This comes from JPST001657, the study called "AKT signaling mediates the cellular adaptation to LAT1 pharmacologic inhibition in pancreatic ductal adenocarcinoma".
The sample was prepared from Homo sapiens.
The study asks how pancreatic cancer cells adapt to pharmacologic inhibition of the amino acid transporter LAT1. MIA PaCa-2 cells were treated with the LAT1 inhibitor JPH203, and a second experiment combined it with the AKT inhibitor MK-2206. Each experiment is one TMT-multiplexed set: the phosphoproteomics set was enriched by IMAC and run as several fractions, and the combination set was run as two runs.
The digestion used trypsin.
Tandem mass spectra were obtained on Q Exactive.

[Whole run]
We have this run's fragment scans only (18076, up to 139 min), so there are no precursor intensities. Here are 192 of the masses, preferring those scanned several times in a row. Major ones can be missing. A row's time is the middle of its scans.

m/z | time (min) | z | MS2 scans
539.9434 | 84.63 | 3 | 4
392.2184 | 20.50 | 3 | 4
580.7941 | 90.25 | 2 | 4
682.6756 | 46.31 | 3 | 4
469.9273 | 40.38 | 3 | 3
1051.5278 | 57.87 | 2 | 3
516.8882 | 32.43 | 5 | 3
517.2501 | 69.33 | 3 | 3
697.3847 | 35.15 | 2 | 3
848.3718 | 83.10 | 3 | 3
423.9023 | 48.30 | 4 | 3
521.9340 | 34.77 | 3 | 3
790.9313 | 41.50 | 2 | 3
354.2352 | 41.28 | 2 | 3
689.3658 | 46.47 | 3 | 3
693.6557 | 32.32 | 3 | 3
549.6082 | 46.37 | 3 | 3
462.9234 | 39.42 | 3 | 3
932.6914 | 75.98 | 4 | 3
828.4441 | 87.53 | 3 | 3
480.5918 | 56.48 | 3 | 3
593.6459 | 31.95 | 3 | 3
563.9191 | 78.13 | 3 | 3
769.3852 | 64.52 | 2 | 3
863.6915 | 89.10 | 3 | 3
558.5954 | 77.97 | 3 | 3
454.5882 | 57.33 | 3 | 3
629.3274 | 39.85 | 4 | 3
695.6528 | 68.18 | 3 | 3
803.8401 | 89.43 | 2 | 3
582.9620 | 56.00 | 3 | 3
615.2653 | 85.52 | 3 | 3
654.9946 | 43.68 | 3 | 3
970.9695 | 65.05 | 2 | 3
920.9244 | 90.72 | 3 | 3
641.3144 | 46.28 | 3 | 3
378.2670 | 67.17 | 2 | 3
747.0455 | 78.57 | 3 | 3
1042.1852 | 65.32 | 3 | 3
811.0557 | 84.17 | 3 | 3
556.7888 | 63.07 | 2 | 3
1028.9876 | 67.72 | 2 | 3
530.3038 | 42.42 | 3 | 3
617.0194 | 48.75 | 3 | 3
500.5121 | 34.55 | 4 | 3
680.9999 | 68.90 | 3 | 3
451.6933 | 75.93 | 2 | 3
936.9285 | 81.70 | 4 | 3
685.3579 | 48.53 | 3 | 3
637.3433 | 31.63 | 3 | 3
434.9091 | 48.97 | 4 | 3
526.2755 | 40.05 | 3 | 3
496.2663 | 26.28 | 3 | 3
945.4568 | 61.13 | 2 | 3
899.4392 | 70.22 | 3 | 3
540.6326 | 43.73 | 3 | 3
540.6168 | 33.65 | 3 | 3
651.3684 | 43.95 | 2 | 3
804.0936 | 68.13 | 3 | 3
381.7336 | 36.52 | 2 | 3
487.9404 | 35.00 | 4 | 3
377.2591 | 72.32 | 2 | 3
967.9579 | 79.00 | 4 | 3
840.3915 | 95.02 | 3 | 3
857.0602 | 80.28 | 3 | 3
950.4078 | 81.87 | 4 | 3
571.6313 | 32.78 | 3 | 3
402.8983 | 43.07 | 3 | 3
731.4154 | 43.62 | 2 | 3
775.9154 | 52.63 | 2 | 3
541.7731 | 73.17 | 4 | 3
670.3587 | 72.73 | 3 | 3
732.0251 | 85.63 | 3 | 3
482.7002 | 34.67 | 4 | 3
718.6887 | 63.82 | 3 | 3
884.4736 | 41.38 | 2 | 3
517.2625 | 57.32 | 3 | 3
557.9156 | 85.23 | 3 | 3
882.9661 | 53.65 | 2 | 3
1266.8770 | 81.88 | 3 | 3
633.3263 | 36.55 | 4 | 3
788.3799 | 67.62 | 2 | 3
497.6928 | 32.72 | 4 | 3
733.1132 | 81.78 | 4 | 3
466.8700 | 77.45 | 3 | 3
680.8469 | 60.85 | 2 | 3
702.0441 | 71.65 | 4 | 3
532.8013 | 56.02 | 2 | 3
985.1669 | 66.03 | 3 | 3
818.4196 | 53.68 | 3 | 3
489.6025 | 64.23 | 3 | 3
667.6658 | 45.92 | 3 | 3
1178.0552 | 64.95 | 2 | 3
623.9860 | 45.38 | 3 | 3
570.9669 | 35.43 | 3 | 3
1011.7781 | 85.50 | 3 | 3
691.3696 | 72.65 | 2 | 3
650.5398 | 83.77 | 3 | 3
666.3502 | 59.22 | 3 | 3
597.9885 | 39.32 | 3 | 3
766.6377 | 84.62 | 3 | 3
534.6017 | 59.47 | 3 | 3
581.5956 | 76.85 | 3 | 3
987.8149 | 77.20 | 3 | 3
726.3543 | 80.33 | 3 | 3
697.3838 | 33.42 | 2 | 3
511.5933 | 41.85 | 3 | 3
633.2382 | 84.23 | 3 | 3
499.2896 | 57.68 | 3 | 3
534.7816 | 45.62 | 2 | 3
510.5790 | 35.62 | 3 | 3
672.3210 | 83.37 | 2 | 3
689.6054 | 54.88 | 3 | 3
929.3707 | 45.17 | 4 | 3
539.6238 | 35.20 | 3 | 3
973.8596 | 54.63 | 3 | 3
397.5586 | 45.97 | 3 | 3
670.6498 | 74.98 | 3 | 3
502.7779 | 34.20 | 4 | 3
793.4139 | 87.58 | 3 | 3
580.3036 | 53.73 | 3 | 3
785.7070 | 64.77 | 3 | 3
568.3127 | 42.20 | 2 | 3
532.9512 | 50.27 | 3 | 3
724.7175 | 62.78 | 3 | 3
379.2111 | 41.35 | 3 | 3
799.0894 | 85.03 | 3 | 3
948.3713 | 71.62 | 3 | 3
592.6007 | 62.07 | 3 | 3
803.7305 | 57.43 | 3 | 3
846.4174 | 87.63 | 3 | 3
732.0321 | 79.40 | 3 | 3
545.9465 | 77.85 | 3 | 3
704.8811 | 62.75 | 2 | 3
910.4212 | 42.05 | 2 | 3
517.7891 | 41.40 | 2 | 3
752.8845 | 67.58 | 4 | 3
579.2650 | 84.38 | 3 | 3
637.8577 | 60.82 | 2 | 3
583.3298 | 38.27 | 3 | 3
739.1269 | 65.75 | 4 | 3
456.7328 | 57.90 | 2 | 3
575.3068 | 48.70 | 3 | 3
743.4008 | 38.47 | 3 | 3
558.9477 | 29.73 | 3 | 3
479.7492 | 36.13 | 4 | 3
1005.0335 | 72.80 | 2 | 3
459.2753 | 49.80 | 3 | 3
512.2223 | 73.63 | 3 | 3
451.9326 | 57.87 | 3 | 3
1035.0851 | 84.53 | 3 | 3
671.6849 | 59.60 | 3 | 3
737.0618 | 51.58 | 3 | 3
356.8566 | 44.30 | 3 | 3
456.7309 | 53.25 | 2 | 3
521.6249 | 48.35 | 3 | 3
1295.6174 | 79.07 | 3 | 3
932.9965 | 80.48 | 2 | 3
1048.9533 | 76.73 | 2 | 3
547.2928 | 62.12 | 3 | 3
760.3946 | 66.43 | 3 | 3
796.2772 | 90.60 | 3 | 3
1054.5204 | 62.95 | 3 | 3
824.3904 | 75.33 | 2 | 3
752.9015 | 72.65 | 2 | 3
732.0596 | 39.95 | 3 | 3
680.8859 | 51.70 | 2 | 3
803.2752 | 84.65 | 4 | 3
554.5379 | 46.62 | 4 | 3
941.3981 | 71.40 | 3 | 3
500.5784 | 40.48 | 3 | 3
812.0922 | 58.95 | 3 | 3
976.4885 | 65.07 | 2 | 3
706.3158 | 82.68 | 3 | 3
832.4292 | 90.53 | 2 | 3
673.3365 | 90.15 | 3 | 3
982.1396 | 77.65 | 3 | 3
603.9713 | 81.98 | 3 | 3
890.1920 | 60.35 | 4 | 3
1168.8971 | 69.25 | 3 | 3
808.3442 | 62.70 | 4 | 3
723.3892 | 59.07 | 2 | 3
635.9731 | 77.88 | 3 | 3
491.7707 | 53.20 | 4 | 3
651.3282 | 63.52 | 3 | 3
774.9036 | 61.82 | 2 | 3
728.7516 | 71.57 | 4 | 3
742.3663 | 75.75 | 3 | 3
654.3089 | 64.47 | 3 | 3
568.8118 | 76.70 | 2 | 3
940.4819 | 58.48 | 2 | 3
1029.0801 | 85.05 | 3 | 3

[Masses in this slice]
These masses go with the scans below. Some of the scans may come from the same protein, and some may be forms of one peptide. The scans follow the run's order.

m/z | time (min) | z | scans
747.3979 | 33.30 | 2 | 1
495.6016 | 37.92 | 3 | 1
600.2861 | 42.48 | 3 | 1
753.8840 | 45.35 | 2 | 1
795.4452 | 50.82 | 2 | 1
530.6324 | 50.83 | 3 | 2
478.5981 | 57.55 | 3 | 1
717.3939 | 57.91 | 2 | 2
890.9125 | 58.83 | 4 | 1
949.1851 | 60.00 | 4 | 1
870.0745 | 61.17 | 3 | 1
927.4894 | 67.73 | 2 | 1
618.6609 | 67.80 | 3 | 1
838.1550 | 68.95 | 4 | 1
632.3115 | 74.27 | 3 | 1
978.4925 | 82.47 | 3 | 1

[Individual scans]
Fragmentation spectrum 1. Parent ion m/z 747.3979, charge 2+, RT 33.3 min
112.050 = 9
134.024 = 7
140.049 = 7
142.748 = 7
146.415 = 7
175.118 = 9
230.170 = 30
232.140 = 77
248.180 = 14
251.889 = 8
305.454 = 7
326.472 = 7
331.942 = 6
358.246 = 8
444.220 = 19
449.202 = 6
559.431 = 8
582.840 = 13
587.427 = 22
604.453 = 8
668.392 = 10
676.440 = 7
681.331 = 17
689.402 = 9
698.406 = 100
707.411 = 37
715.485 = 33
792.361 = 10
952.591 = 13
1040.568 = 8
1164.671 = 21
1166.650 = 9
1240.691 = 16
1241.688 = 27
Assigned peaks: 175.118 [y1], 232.140 [y2], 444.220 [y4], 587.427 [b1], 715.485 [b2], 681.331 [y7-H3PO4], 952.591 [b5-H3PO4], 1164.671 [b7-H3PO4], 582.840 [b7-H3PO4²⁺], 559.431 [a1], 698.406 [precursor-H3PO4²⁺], 230.170 [cleaved tag]
Matches:
* (tmt)-K(tmt)QPAS(ph)PDGR | 0.99

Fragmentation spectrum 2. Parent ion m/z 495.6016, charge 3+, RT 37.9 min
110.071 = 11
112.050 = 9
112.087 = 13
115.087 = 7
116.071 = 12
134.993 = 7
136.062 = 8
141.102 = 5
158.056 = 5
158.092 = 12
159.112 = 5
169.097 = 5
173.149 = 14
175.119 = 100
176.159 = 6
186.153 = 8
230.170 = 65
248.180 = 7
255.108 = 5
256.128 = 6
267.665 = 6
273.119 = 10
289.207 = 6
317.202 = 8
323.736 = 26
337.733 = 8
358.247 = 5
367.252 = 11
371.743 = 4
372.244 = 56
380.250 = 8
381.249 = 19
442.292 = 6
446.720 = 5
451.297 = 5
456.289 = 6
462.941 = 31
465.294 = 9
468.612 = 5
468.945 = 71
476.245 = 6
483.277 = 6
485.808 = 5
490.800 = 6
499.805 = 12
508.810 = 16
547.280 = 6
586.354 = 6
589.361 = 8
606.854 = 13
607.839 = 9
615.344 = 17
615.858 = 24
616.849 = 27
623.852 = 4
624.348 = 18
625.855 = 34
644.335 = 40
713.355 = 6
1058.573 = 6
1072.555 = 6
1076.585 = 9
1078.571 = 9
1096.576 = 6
Assigned peaks: 175.119 [y1], 476.245 [y4], 547.280 [y5], 644.335 [y6], 317.202 [b1], 337.733 [b2²⁺], 1096.576 [b6], 158.092 [y1-NH3], 273.119 [y2-NH3], 713.355 [y7-H3PO4], 372.244 [b3-H3PO4²⁺], 456.289 [b5-H3PO4²⁺], 1078.571 [b6-H2O], 499.805 [b6-H3PO4²⁺], 606.854 [b8-H3PO4²⁺], 289.207 [a1], 462.941 [precursor-H3PO4³⁺], 256.128 [internal PAS], 112.087 [immonium R-NH3], 230.170 [cleaved tag]
Matches:
* (tmt)-SK(tmt)S(ph)PASVDR | 0.99

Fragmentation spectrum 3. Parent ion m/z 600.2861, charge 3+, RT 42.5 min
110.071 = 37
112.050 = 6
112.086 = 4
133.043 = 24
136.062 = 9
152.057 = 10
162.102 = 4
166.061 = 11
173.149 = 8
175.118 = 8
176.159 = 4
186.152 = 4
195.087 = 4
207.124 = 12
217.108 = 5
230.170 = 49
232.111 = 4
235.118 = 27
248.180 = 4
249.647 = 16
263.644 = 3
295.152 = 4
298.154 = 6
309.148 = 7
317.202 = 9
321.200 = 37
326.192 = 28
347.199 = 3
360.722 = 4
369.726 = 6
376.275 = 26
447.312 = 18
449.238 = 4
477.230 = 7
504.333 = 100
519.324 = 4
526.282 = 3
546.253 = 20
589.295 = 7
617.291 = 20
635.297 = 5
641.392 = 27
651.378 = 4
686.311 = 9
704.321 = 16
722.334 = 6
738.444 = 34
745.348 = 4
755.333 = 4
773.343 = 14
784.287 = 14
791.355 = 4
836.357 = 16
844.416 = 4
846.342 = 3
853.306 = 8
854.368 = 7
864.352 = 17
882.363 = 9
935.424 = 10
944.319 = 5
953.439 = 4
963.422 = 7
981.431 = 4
Assigned peaks: 376.275 [y1], 447.312 [y2], 504.333 [y3], 641.392 [y4], 321.200 [y4²⁺], 738.444 [y5], 369.726 [y5²⁺], 317.202 [b1], 477.230 [b2], 546.253 [b3-H3PO4], 617.291 [b4-H3PO4], 704.321 [b5-H3PO4], 784.287 [b5-H2O], 864.352 [b6-H3PO4], 944.319 [b6-H2O], 963.422 [b7-H3PO4], 449.238 [a2], 195.087 [internal HG], 207.124 [internal PH-CO], 235.118 [internal PH], 110.071 [immonium H], 133.043 [immonium C(cam)], 230.170 [cleaved tag]
Matches:
* (tmt)-SC(cam)S(ph)ASC(cam)VPHGAK(tmt) | 0.95

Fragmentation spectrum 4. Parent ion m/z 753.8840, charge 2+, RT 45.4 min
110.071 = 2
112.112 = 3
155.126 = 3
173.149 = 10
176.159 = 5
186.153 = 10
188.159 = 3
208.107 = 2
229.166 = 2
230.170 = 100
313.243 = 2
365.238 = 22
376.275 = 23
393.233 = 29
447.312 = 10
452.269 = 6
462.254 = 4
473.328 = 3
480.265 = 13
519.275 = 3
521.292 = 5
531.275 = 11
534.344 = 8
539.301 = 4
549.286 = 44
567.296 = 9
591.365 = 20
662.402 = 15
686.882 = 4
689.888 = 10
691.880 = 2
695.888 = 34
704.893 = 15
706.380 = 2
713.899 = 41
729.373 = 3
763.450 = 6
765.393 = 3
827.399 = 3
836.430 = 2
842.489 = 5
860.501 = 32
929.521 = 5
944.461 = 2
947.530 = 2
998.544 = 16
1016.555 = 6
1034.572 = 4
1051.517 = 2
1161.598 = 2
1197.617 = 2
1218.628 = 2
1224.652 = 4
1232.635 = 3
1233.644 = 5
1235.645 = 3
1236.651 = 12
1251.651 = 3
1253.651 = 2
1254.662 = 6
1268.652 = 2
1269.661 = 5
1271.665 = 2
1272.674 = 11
Assigned peaks: 376.275 [y1], 447.312 [y2], 534.344 [y3], 591.365 [y4], 662.402 [y5], 763.450 [y6], 860.501 [y7], 393.233 [b1], 480.265 [b2], 842.489 [y7-H2O], 929.521 [y8-H3PO4], 1016.555 [y9-H3PO4], 462.254 [b2-H2O], 549.286 [b3-H3PO4], 365.238 [a1], 452.269 [a2], 704.893 [precursor-H3PO4²⁺], 230.170 [cleaved tag]
Matches:
* (tmt)-YSS(ph)PTAGSAK(tmt) | 0.98

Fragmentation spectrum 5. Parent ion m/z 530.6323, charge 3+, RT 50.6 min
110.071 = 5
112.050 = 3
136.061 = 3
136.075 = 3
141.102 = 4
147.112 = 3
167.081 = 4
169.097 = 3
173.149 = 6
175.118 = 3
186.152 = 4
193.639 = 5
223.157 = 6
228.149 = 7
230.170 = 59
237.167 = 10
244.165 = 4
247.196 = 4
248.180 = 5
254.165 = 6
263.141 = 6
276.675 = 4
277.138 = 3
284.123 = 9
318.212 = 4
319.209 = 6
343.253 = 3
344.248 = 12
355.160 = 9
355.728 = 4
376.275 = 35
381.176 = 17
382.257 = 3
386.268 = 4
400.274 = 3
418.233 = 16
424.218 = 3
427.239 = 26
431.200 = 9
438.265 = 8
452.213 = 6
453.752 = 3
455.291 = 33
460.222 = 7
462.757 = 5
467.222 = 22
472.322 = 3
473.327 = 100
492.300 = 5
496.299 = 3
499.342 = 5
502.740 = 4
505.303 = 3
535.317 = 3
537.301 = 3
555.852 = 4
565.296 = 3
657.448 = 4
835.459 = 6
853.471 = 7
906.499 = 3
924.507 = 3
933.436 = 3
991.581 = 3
Assigned peaks: 376.275 [y1], 473.327 [y2], 237.167 [y2²⁺], 657.448 [y4], 386.268 [b1], 193.639 [b1²⁺], 277.138 [b2²⁺], 933.436 [b6], 467.222 [b6²⁺], 502.740 [b7²⁺], 455.291 [b2-H3PO4], 228.149 [b2-H3PO4²⁺], 276.675 [b3-H3PO4²⁺], 835.459 [b6-H3PO4], 418.233 [b6-H3PO4²⁺], 906.499 [b7-H3PO4], 453.752 [b7-H3PO4²⁺], 141.102 [internal PA-CO], 169.097 [internal PA], 284.123 [internal PAD], 355.160 [internal PADA], 381.176 [internal PPAD], 452.213 [internal PPADA], 565.296 [internal PPADAI], 230.170 [cleaved tag]
Matches:
* (tmt)-RS(ph)PPADAIPK(tmt) | 0.99

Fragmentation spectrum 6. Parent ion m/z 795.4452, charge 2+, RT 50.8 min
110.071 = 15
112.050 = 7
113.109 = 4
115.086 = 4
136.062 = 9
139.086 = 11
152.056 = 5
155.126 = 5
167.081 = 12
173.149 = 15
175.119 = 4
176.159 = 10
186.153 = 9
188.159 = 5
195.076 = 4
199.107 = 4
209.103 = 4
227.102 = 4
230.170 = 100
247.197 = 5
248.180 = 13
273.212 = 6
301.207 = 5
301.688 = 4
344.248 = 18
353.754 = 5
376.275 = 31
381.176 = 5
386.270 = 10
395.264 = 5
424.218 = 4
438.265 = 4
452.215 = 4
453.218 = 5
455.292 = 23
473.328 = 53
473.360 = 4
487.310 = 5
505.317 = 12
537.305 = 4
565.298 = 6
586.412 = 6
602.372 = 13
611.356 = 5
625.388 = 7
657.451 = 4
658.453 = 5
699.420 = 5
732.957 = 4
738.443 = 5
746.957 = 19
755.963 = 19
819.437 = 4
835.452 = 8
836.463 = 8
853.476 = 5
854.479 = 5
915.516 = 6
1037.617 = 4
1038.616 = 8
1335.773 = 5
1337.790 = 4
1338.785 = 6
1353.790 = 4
Same neutral mass as scan 5, in a different charge state and at about the same time. Recurring here: scan 5's b1, y1, y2 and y4.
Assigned peaks: 376.275 [y1], 473.328 [y2], 586.412 [y3], 657.451 [y4], 1037.617 [y8], 386.270 [b1], 455.292 [b2-H3PO4], 381.176 [internal PPAD], 452.215 [internal PPADA], 565.298 [internal PPADAI], 230.170 [cleaved tag]
Matches:
* (tmt)-RS(ph)PPADAIPK(tmt) | 0.99

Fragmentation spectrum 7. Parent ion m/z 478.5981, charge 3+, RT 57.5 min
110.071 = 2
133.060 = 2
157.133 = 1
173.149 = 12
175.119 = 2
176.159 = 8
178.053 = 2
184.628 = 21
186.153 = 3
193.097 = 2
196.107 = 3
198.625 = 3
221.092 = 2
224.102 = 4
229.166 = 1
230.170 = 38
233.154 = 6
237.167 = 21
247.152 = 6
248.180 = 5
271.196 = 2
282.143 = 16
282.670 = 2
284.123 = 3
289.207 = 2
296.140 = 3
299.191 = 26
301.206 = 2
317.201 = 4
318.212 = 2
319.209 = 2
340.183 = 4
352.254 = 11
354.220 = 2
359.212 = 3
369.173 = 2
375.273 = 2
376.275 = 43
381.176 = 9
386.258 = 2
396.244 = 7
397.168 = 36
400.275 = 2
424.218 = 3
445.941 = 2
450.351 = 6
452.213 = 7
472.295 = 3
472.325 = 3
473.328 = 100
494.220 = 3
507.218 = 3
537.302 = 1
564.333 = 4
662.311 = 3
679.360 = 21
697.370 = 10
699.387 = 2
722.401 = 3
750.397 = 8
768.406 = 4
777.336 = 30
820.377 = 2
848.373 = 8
Against scan 5, this peptide measures about 156.10 Da lighter. Shared peaks include that scan's y1, y2 and y2²⁺. Shifted by that mass: scan 5's b6 to 777.336 (b5 here).
Assigned peaks: 376.275 [y1], 473.328 [y2], 237.167 [y2²⁺], 397.168 [b1], 494.220 [b2], 662.311 [b4], 777.336 [b5], 848.373 [b6], 396.244 [b2-H3PO4], 564.333 [b4-H3PO4], 679.360 [b5-H3PO4], 750.397 [b6-H3PO4], 369.173 [a1], 820.377 [a6], 445.941 [precursor-H3PO4³⁺], 284.123 [internal PAD], 381.176 [internal PPAD], 452.213 [internal PPADA], 230.170 [cleaved tag]
Matches:
* (tmt)-S(ph)PPADAIPK(tmt) | 0.99

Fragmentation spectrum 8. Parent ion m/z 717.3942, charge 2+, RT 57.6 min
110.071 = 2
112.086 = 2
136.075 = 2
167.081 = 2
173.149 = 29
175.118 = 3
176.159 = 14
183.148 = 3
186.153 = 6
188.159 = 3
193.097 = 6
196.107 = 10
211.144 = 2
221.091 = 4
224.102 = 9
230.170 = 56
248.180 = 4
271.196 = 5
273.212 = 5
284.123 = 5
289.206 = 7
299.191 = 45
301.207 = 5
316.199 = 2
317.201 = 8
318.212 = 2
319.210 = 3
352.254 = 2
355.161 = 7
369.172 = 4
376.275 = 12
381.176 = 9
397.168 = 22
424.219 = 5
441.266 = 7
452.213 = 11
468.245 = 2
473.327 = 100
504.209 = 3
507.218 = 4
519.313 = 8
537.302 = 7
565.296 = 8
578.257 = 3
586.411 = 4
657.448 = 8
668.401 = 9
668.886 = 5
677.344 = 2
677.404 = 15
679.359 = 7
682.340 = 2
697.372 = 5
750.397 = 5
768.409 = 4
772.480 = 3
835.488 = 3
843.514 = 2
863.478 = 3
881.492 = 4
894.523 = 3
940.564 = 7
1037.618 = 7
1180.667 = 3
Same neutral mass as scan 7, in a different charge state and at about the same time. Recurring here: scan 7's b1, y1 and y2.
Assigned peaks: 376.275 [y1], 473.327 [y2], 586.411 [y3], 657.448 [y4], 772.480 [y5], 843.514 [y6], 940.564 [y7], 1037.618 [y8], 519.313 [y8²⁺], 397.168 [b1], 679.359 [b5-H3PO4], 750.397 [b6-H3PO4], 863.478 [b7-H3PO4], 369.172 [a1], 668.401 [precursor-H3PO4²⁺], 284.123 [internal PAD], 355.161 [internal PADA], 381.176 [internal PPAD], 452.213 [internal PPADA], 468.245 [internal PADAI], 565.296 [internal PPADAI], 230.170 [cleaved tag]
Matches:
* (tmt)-S(ph)PPADAIPK(tmt) | 0.99

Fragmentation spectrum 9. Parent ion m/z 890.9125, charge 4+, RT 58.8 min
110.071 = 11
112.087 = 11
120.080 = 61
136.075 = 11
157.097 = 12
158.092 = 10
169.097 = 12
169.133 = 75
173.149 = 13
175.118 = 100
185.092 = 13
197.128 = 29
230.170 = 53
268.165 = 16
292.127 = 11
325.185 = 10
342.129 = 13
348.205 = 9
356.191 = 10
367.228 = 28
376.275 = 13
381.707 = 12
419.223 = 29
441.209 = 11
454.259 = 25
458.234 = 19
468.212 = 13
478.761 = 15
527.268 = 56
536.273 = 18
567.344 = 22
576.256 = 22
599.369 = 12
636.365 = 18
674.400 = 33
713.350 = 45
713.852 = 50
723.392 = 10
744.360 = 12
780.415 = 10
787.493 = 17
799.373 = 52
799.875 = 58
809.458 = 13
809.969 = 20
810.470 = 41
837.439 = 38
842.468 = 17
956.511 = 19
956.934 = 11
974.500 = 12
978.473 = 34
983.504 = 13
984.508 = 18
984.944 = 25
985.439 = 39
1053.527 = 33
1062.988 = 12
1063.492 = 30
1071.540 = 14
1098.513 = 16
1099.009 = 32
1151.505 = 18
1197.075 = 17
Assigned peaks: 175.118 [y1], 458.234 [y4], 744.360 [y7], 441.209 [y8²⁺], 978.473 [y9], 713.350 [y12²⁺], 799.373 [y14²⁺], 984.944 [y18²⁺], 1062.988 [y20²⁺], 1098.513 [y21²⁺], 367.228 [b1], 454.259 [b2], 567.344 [b3], 468.212 [b7²⁺], 158.092 [y1-NH3], 636.365 [b4-H3PO4], 723.392 [b5-H3PO4], 780.415 [b6-H3PO4], 837.439 [b7-H3PO4], 419.223 [b7-H3PO4²⁺], 984.508 [b8-H3PO4], 1071.540 [b9-H3PO4], 1151.505 [b9-H2O], 536.273 [b9-H3PO4²⁺], 576.256 [b9-H2O²⁺], 157.097 [internal GV], 169.097 [internal PA], 169.133 [internal PV-CO], 185.092 [internal SP], 197.128 [internal PV], 268.165 [internal PVA], 292.127 [internal YQ], 325.185 [internal PVAG], 356.191 [internal VGAQ], 110.071 [immonium H], 112.087 [immonium R-NH3], 120.080 [immonium F], 136.075 [immonium Y], 230.170 [cleaved tag], 713.852 [y12²⁺ M+1], 799.875 [y14²⁺ M+1], 985.439 [y18²⁺ M+1], 1099.009 [y21²⁺ M+1]
Matches:
* (tmt)-HSLS(ph)SGGFSPVAGVGAQDGDYQRPHSAQPADR | 0.45
* (tmt)-HSLSS(ph)GGFSPVAGVGAQDGDYQRPHSAQPADR | 0.30
* (tmt)-HSLSSGGFS(ph)PVAGVGAQDGDYQRPHSAQPADR | 0.15

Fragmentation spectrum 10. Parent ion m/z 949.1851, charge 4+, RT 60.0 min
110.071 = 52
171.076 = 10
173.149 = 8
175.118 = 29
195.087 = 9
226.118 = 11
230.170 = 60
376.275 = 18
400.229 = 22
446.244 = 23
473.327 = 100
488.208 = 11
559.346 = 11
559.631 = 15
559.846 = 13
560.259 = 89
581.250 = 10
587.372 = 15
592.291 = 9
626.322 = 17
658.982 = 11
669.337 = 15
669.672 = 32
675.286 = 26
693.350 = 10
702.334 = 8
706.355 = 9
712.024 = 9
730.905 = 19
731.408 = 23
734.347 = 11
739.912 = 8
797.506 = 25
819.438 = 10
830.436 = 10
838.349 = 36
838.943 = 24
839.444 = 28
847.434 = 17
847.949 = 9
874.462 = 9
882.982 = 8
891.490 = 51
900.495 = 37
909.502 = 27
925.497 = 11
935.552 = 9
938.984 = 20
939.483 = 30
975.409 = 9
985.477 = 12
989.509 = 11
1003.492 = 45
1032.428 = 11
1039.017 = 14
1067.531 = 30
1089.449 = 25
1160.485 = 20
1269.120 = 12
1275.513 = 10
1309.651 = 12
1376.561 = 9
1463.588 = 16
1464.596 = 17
Assigned peaks: 175.118 [y1], 400.229 [y3], 560.259 [y4], 675.286 [y5], 838.349 [y6], 975.409 [y7], 488.208 [y7²⁺], 1032.428 [y8], 1089.449 [y9], 1160.485 [y10], 1275.513 [y11], 1376.561 [y12], 1463.588 [y13], 592.291 [b11³⁺], 658.982 [b13³⁺], 559.346 [b6-H3PO4²⁺], 730.905 [b9-H3PO4²⁺], 838.943 [b11-H3PO4²⁺], 874.462 [b12-H3PO4²⁺], 938.984 [b13-H3PO4²⁺], 1039.017 [b15-H3PO4²⁺], 1067.531 [b16-H3PO4²⁺], 195.087 [internal GH], 226.118 [internal PQ], 110.071 [immonium H], 230.170 [cleaved tag], 559.846 [b6-H3PO4²⁺ M+1], 731.408 [b9-H3PO4²⁺ M+1], 839.444 [b11-H3PO4²⁺ M+1], 939.483 [b13-H3PO4²⁺ M+1], 1464.596 [y13 M+1]
Matches:
* (tmt)-K(tmt)GS(ph)TFRPMDTDAEEAGVSTDAGGHYDC(cam)PQR | 0.65
* (tmt)-K(tmt)GST(ph)FRPMDTDAEEAGVSTDAGGHYDC(cam)PQR | 0.35

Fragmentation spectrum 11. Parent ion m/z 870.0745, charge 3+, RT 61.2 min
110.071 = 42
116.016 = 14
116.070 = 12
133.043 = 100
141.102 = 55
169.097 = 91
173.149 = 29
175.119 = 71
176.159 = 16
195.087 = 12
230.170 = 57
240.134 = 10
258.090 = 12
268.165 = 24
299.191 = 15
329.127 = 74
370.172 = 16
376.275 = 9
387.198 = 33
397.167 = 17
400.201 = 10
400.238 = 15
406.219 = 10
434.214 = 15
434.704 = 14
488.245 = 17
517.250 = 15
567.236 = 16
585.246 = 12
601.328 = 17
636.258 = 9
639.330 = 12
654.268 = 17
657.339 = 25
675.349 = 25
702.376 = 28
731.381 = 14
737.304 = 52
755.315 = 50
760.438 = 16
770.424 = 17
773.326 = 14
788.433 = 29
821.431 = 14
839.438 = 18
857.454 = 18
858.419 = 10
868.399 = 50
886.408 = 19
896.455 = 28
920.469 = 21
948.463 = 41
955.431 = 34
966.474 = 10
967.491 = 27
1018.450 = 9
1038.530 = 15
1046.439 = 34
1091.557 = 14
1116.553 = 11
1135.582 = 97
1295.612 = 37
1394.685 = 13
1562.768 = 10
Assigned peaks: 175.119 [y1], 387.198 [y3], 488.245 [y4], 601.328 [y5], 702.376 [y6], 839.438 [y7], 896.455 [y8], 967.491 [y9], 1038.530 [y10], 1135.582 [y11], 1295.612 [y12], 1394.685 [y13], 1562.768 [y15], 397.167 [b1], 585.246 [b3], 773.326 [b5], 886.408 [b6], 1046.439 [b7], 370.172 [y3-NH3], 821.431 [y7-H2O], 400.238 [b2-H3PO4], 567.236 [b3-H2O], 654.268 [b4-H2O], 675.349 [b5-H3PO4], 755.315 [b5-H2O], 788.433 [b6-H3PO4], 868.399 [b6-H2O], 948.463 [b7-H3PO4], 1116.553 [b9-H3PO4], 858.419 [a6], 1018.450 [a7], 141.102 [internal PA-CO], 169.097 [internal PA], 195.087 [internal GH], 240.134 [internal PAA], 258.090 [internal C(cam)P], 268.165 [internal PAV], 329.127 [internal C(cam)PA], 434.214 [internal PAAGH], 110.071 [immonium H], 133.043 [immonium C(cam)], 230.170 [cleaved tag]
Matches:
* (tmt)-S(ph)TSSTLC(cam)PAVC(cam)PAAGHTLTPDR | 0.95

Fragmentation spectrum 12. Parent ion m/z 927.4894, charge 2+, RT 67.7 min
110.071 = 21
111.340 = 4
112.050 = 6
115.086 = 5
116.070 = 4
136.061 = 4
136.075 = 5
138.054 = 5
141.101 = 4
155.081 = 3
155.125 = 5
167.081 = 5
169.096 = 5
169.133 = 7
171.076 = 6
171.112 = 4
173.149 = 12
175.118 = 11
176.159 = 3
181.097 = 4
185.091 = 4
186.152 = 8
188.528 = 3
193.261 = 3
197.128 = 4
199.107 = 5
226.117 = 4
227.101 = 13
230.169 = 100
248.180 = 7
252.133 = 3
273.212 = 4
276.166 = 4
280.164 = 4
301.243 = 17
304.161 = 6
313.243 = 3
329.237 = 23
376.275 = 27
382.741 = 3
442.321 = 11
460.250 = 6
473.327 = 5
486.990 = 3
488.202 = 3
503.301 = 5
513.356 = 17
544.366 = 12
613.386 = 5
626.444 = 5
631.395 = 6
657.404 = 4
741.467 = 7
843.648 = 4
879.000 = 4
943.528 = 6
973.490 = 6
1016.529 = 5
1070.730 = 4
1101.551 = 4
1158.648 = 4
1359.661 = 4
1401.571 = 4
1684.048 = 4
Assigned peaks: 376.275 [y1], 544.366 [y3], 329.237 [b1], 442.321 [b2], 513.356 [b3], 626.444 [b4], 741.467 [b5], 943.528 [b7], 613.386 [y4-H3PO4], 301.243 [a1], 230.169 [cleaved tag]
Matches:
* (tmt)-VIAIDSDAES(ph)PAK(tmt) | 0.80
* (tmt)-VIAIDS(ph)DAESPAK(tmt) | 0.20

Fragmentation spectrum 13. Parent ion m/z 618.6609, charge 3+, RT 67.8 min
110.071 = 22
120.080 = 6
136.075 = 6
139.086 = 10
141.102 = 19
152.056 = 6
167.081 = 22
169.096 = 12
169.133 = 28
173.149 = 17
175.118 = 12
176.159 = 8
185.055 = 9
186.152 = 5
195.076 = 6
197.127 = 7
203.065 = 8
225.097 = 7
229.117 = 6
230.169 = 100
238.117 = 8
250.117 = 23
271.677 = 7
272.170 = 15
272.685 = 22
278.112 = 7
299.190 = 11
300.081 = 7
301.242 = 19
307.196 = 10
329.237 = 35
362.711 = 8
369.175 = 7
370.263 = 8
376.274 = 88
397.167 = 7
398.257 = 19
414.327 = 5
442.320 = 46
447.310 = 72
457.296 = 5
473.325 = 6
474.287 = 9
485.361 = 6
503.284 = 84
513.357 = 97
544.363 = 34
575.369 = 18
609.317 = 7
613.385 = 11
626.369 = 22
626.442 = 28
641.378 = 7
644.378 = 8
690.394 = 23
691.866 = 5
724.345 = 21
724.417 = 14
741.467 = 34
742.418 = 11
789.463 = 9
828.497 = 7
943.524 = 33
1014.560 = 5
Assigned peaks: 376.274 [y1], 447.310 [y2], 544.363 [y3], 272.685 [y3²⁺], 329.237 [b1], 442.320 [b2], 513.357 [b3], 626.442 [b4], 741.467 [b5], 828.497 [b6], 943.524 [b7], 1014.560 [b8], 613.385 [y4-H3PO4], 307.196 [y4-H3PO4²⁺], 301.242 [a1], 414.327 [a2], 485.361 [a3], 141.102 [internal PA-CO], 169.096 [internal PA], 185.055 [internal DS-H2O], 203.065 [internal DS], 229.117 [internal ID], 230.169 [cleaved tag]
Matches:
* (tmt)-VIAIDSDAES(ph)PAK(tmt) | 0.99

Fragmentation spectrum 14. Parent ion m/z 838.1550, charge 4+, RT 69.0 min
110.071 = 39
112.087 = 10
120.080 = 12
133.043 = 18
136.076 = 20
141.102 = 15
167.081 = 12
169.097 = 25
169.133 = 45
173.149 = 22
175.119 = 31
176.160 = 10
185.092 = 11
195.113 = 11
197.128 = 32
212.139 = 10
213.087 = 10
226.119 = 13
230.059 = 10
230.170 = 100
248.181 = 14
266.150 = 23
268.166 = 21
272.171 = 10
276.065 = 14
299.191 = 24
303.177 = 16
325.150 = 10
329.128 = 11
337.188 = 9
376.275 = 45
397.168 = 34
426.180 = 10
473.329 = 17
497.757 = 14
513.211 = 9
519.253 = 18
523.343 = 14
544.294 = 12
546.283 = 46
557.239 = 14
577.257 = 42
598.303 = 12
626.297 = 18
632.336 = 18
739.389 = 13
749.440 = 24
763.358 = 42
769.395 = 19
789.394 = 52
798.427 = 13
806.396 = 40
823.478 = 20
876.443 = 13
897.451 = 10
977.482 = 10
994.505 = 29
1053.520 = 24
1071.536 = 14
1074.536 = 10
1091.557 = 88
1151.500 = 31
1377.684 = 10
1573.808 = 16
Assigned peaks: 175.119 [y1], 303.177 [y3], 519.253 [y5], 632.336 [y6], 769.395 [y7], 897.451 [y8], 994.505 [y9], 497.757 [y9²⁺], 1091.557 [y10], 546.283 [y10²⁺], 1377.684 [y13], 1573.808 [y15], 397.168 [b1], 763.358 [b5], 876.443 [b6], 1151.500 [b8], 977.482 [y9-NH3], 1074.536 [y10-NH3], 577.257 [b3-H2O], 1053.520 [b8-H3PO4], 266.150 [internal PPA], 268.166 [internal PVA], 329.128 [internal PAC(cam)], 426.180 [internal PPAC(cam)], 513.211 [internal PPAC(cam)S], 557.239 [internal PALC(cam)D], 626.297 [internal PPAC(cam)SL], 110.071 [immonium H], 112.087 [immonium R-NH3], 133.043 [immonium C(cam)], 230.170 [cleaved tag]
Matches:
* (tmt)-S(ph)PTPALC(cam)DPPAC(cam)SLPVASQPPQHLSEAGR | 0.99

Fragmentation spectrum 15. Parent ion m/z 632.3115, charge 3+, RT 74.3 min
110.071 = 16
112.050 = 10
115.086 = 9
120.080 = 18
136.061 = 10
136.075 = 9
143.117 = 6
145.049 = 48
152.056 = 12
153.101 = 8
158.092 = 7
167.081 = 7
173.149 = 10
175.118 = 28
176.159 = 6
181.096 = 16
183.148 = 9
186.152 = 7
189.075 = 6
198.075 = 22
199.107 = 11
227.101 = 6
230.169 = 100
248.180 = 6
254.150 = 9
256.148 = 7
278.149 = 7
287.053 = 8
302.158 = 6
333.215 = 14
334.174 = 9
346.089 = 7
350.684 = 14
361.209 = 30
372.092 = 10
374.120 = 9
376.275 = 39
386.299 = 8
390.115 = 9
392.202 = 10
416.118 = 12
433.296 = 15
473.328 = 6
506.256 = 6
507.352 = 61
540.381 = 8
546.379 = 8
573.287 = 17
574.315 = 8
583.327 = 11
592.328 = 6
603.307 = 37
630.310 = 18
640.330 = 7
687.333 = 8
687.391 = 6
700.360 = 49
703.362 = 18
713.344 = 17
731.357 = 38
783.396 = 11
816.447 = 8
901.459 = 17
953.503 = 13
Assigned peaks: 175.118 [y1], 506.256 [y4], 603.307 [y5], 302.158 [y5²⁺], 700.360 [y6], 350.684 [y6²⁺], 361.209 [b1], 573.287 [b3], 630.310 [b4], 731.357 [b5], 901.459 [b7], 158.092 [y1-NH3], 783.396 [y7-H3PO4], 392.202 [y7-H3PO4²⁺], 953.503 [y9-H3PO4], 713.344 [b5-H2O], 333.215 [a1], 703.362 [a5], 230.169 [cleaved tag]
Matches:
* (tmt)-MPDGTLGLT(ph)PPTTER | 0.99

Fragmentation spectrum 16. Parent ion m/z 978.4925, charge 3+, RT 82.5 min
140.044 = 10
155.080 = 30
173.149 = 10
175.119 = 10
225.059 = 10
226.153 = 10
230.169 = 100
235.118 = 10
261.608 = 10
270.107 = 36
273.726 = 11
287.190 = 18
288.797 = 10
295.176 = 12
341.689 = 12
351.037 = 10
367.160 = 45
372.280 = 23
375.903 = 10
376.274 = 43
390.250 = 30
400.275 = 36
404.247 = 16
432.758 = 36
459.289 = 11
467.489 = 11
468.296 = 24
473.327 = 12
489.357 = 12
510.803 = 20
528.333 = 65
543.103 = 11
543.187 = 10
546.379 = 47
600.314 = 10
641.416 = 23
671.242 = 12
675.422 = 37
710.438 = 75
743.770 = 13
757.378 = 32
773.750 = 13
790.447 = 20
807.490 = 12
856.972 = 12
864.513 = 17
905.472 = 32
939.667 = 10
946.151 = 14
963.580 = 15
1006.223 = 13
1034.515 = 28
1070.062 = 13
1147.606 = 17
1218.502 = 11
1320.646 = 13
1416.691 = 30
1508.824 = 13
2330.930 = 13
Assigned peaks: 376.274 [y1], 489.357 [y2], 546.379 [y3], 675.422 [y4], 790.447 [y5], 1034.515 [y7], 1147.606 [y8], 1416.691 [y11], 757.378 [y12²⁺], 287.190 [b1], 400.275 [b2], 528.333 [b3], 641.416 [b4], 905.472 [b6], 710.438 [b5-H3PO4], 807.490 [b6-H3PO4], 864.513 [b7-H3PO4], 963.580 [b8-H3PO4], 372.280 [a2], 155.080 [internal PG], 270.107 [internal PGD], 367.160 [internal PPGD], 230.169 [cleaved tag]
Matches:
* (tmt)-GIQLS(ph)PGVGSSAGPPGDLEDDEGLK(tmt) | 0.99

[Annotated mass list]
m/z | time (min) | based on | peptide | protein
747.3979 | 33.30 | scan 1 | (tmt)-K(tmt)QPAS(ph)PDGR | RERE
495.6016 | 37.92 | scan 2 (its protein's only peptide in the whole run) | (tmt)-SK(tmt)S(ph)PASVDR | SRSF5 (rests on one peptide)
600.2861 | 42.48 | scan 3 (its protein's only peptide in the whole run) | (tmt)-SC(cam)S(ph)ASC(cam)VPHGAK(tmt) | ABL1 (rests on one peptide)
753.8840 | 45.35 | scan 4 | (tmt)-YSS(ph)PTAGSAK(tmt) | RBL1
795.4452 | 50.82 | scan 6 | (tmt)-RS(ph)PPADAIPK(tmt) | RCC1
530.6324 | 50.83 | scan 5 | (tmt)-RS(ph)PPADAIPK(tmt) | RCC1
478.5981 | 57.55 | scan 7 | (tmt)-S(ph)PPADAIPK(tmt) | RCC1
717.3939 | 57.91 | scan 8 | (tmt)-S(ph)PPADAIPK(tmt) | RCC1
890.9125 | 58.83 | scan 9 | (tmt)-HSLS(ph)SGGFSPVAGVGAQDGDYQRPHSAQPADR (site uncertain) | DCBLD1
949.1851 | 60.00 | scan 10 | (tmt)-K(tmt)GS(ph)TFRPMDTDAEEAGVSTDAGGHYDC(cam)PQR (site uncertain) | DCBLD1
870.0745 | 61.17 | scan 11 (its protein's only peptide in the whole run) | (tmt)-S(ph)TSSTLC(cam)PAVC(cam)PAAGHTLTPDR | RAB3IL1 (rests on one peptide)
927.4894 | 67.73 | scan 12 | (tmt)-VIAIDSDAES(ph)PAK(tmt) (site uncertain) | RBL1
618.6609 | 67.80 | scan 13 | (tmt)-VIAIDSDAES(ph)PAK(tmt) | RBL1
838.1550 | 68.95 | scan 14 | (tmt)-S(ph)PTPALC(cam)DPPAC(cam)SLPVASQPPQHLSEAGR | RERE
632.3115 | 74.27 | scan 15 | (tmt)-MPDGTLGLT(ph)PPTTER | NONO
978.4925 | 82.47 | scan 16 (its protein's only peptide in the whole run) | (tmt)-GIQLS(ph)PGVGSSAGPPGDLEDDEGLK(tmt) | GIGYF1 (rests on one peptide)

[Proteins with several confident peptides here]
- Scans 1 and 14: 2 peptides of Arginine-glutamic acid dipeptide repeats protein (RERE, Q9P2R6). These scans cover residues 142-170 and 590-598 of its 1566 residues.
- Scans 4, 12 and 13: 2 peptides of Retinoblastoma-like protein 1 (RBL1, P28749). These scans cover residues 648-657 and 1032-1044 of its 1068 residues.
- Scans 5, 6, 7 and 8: 2 peptides of Regulator of chromosome condensation (RCC1, P18754). These scans cover residues 10-19 of its 421 residues.
- Scans 9 and 10: 2 peptides of Discoidin, CUB and LCCL domain-containing protein 1 (DCBLD1, Q8N8Z6). These scans cover residues 554-583 and 632-663 of its 715 residues.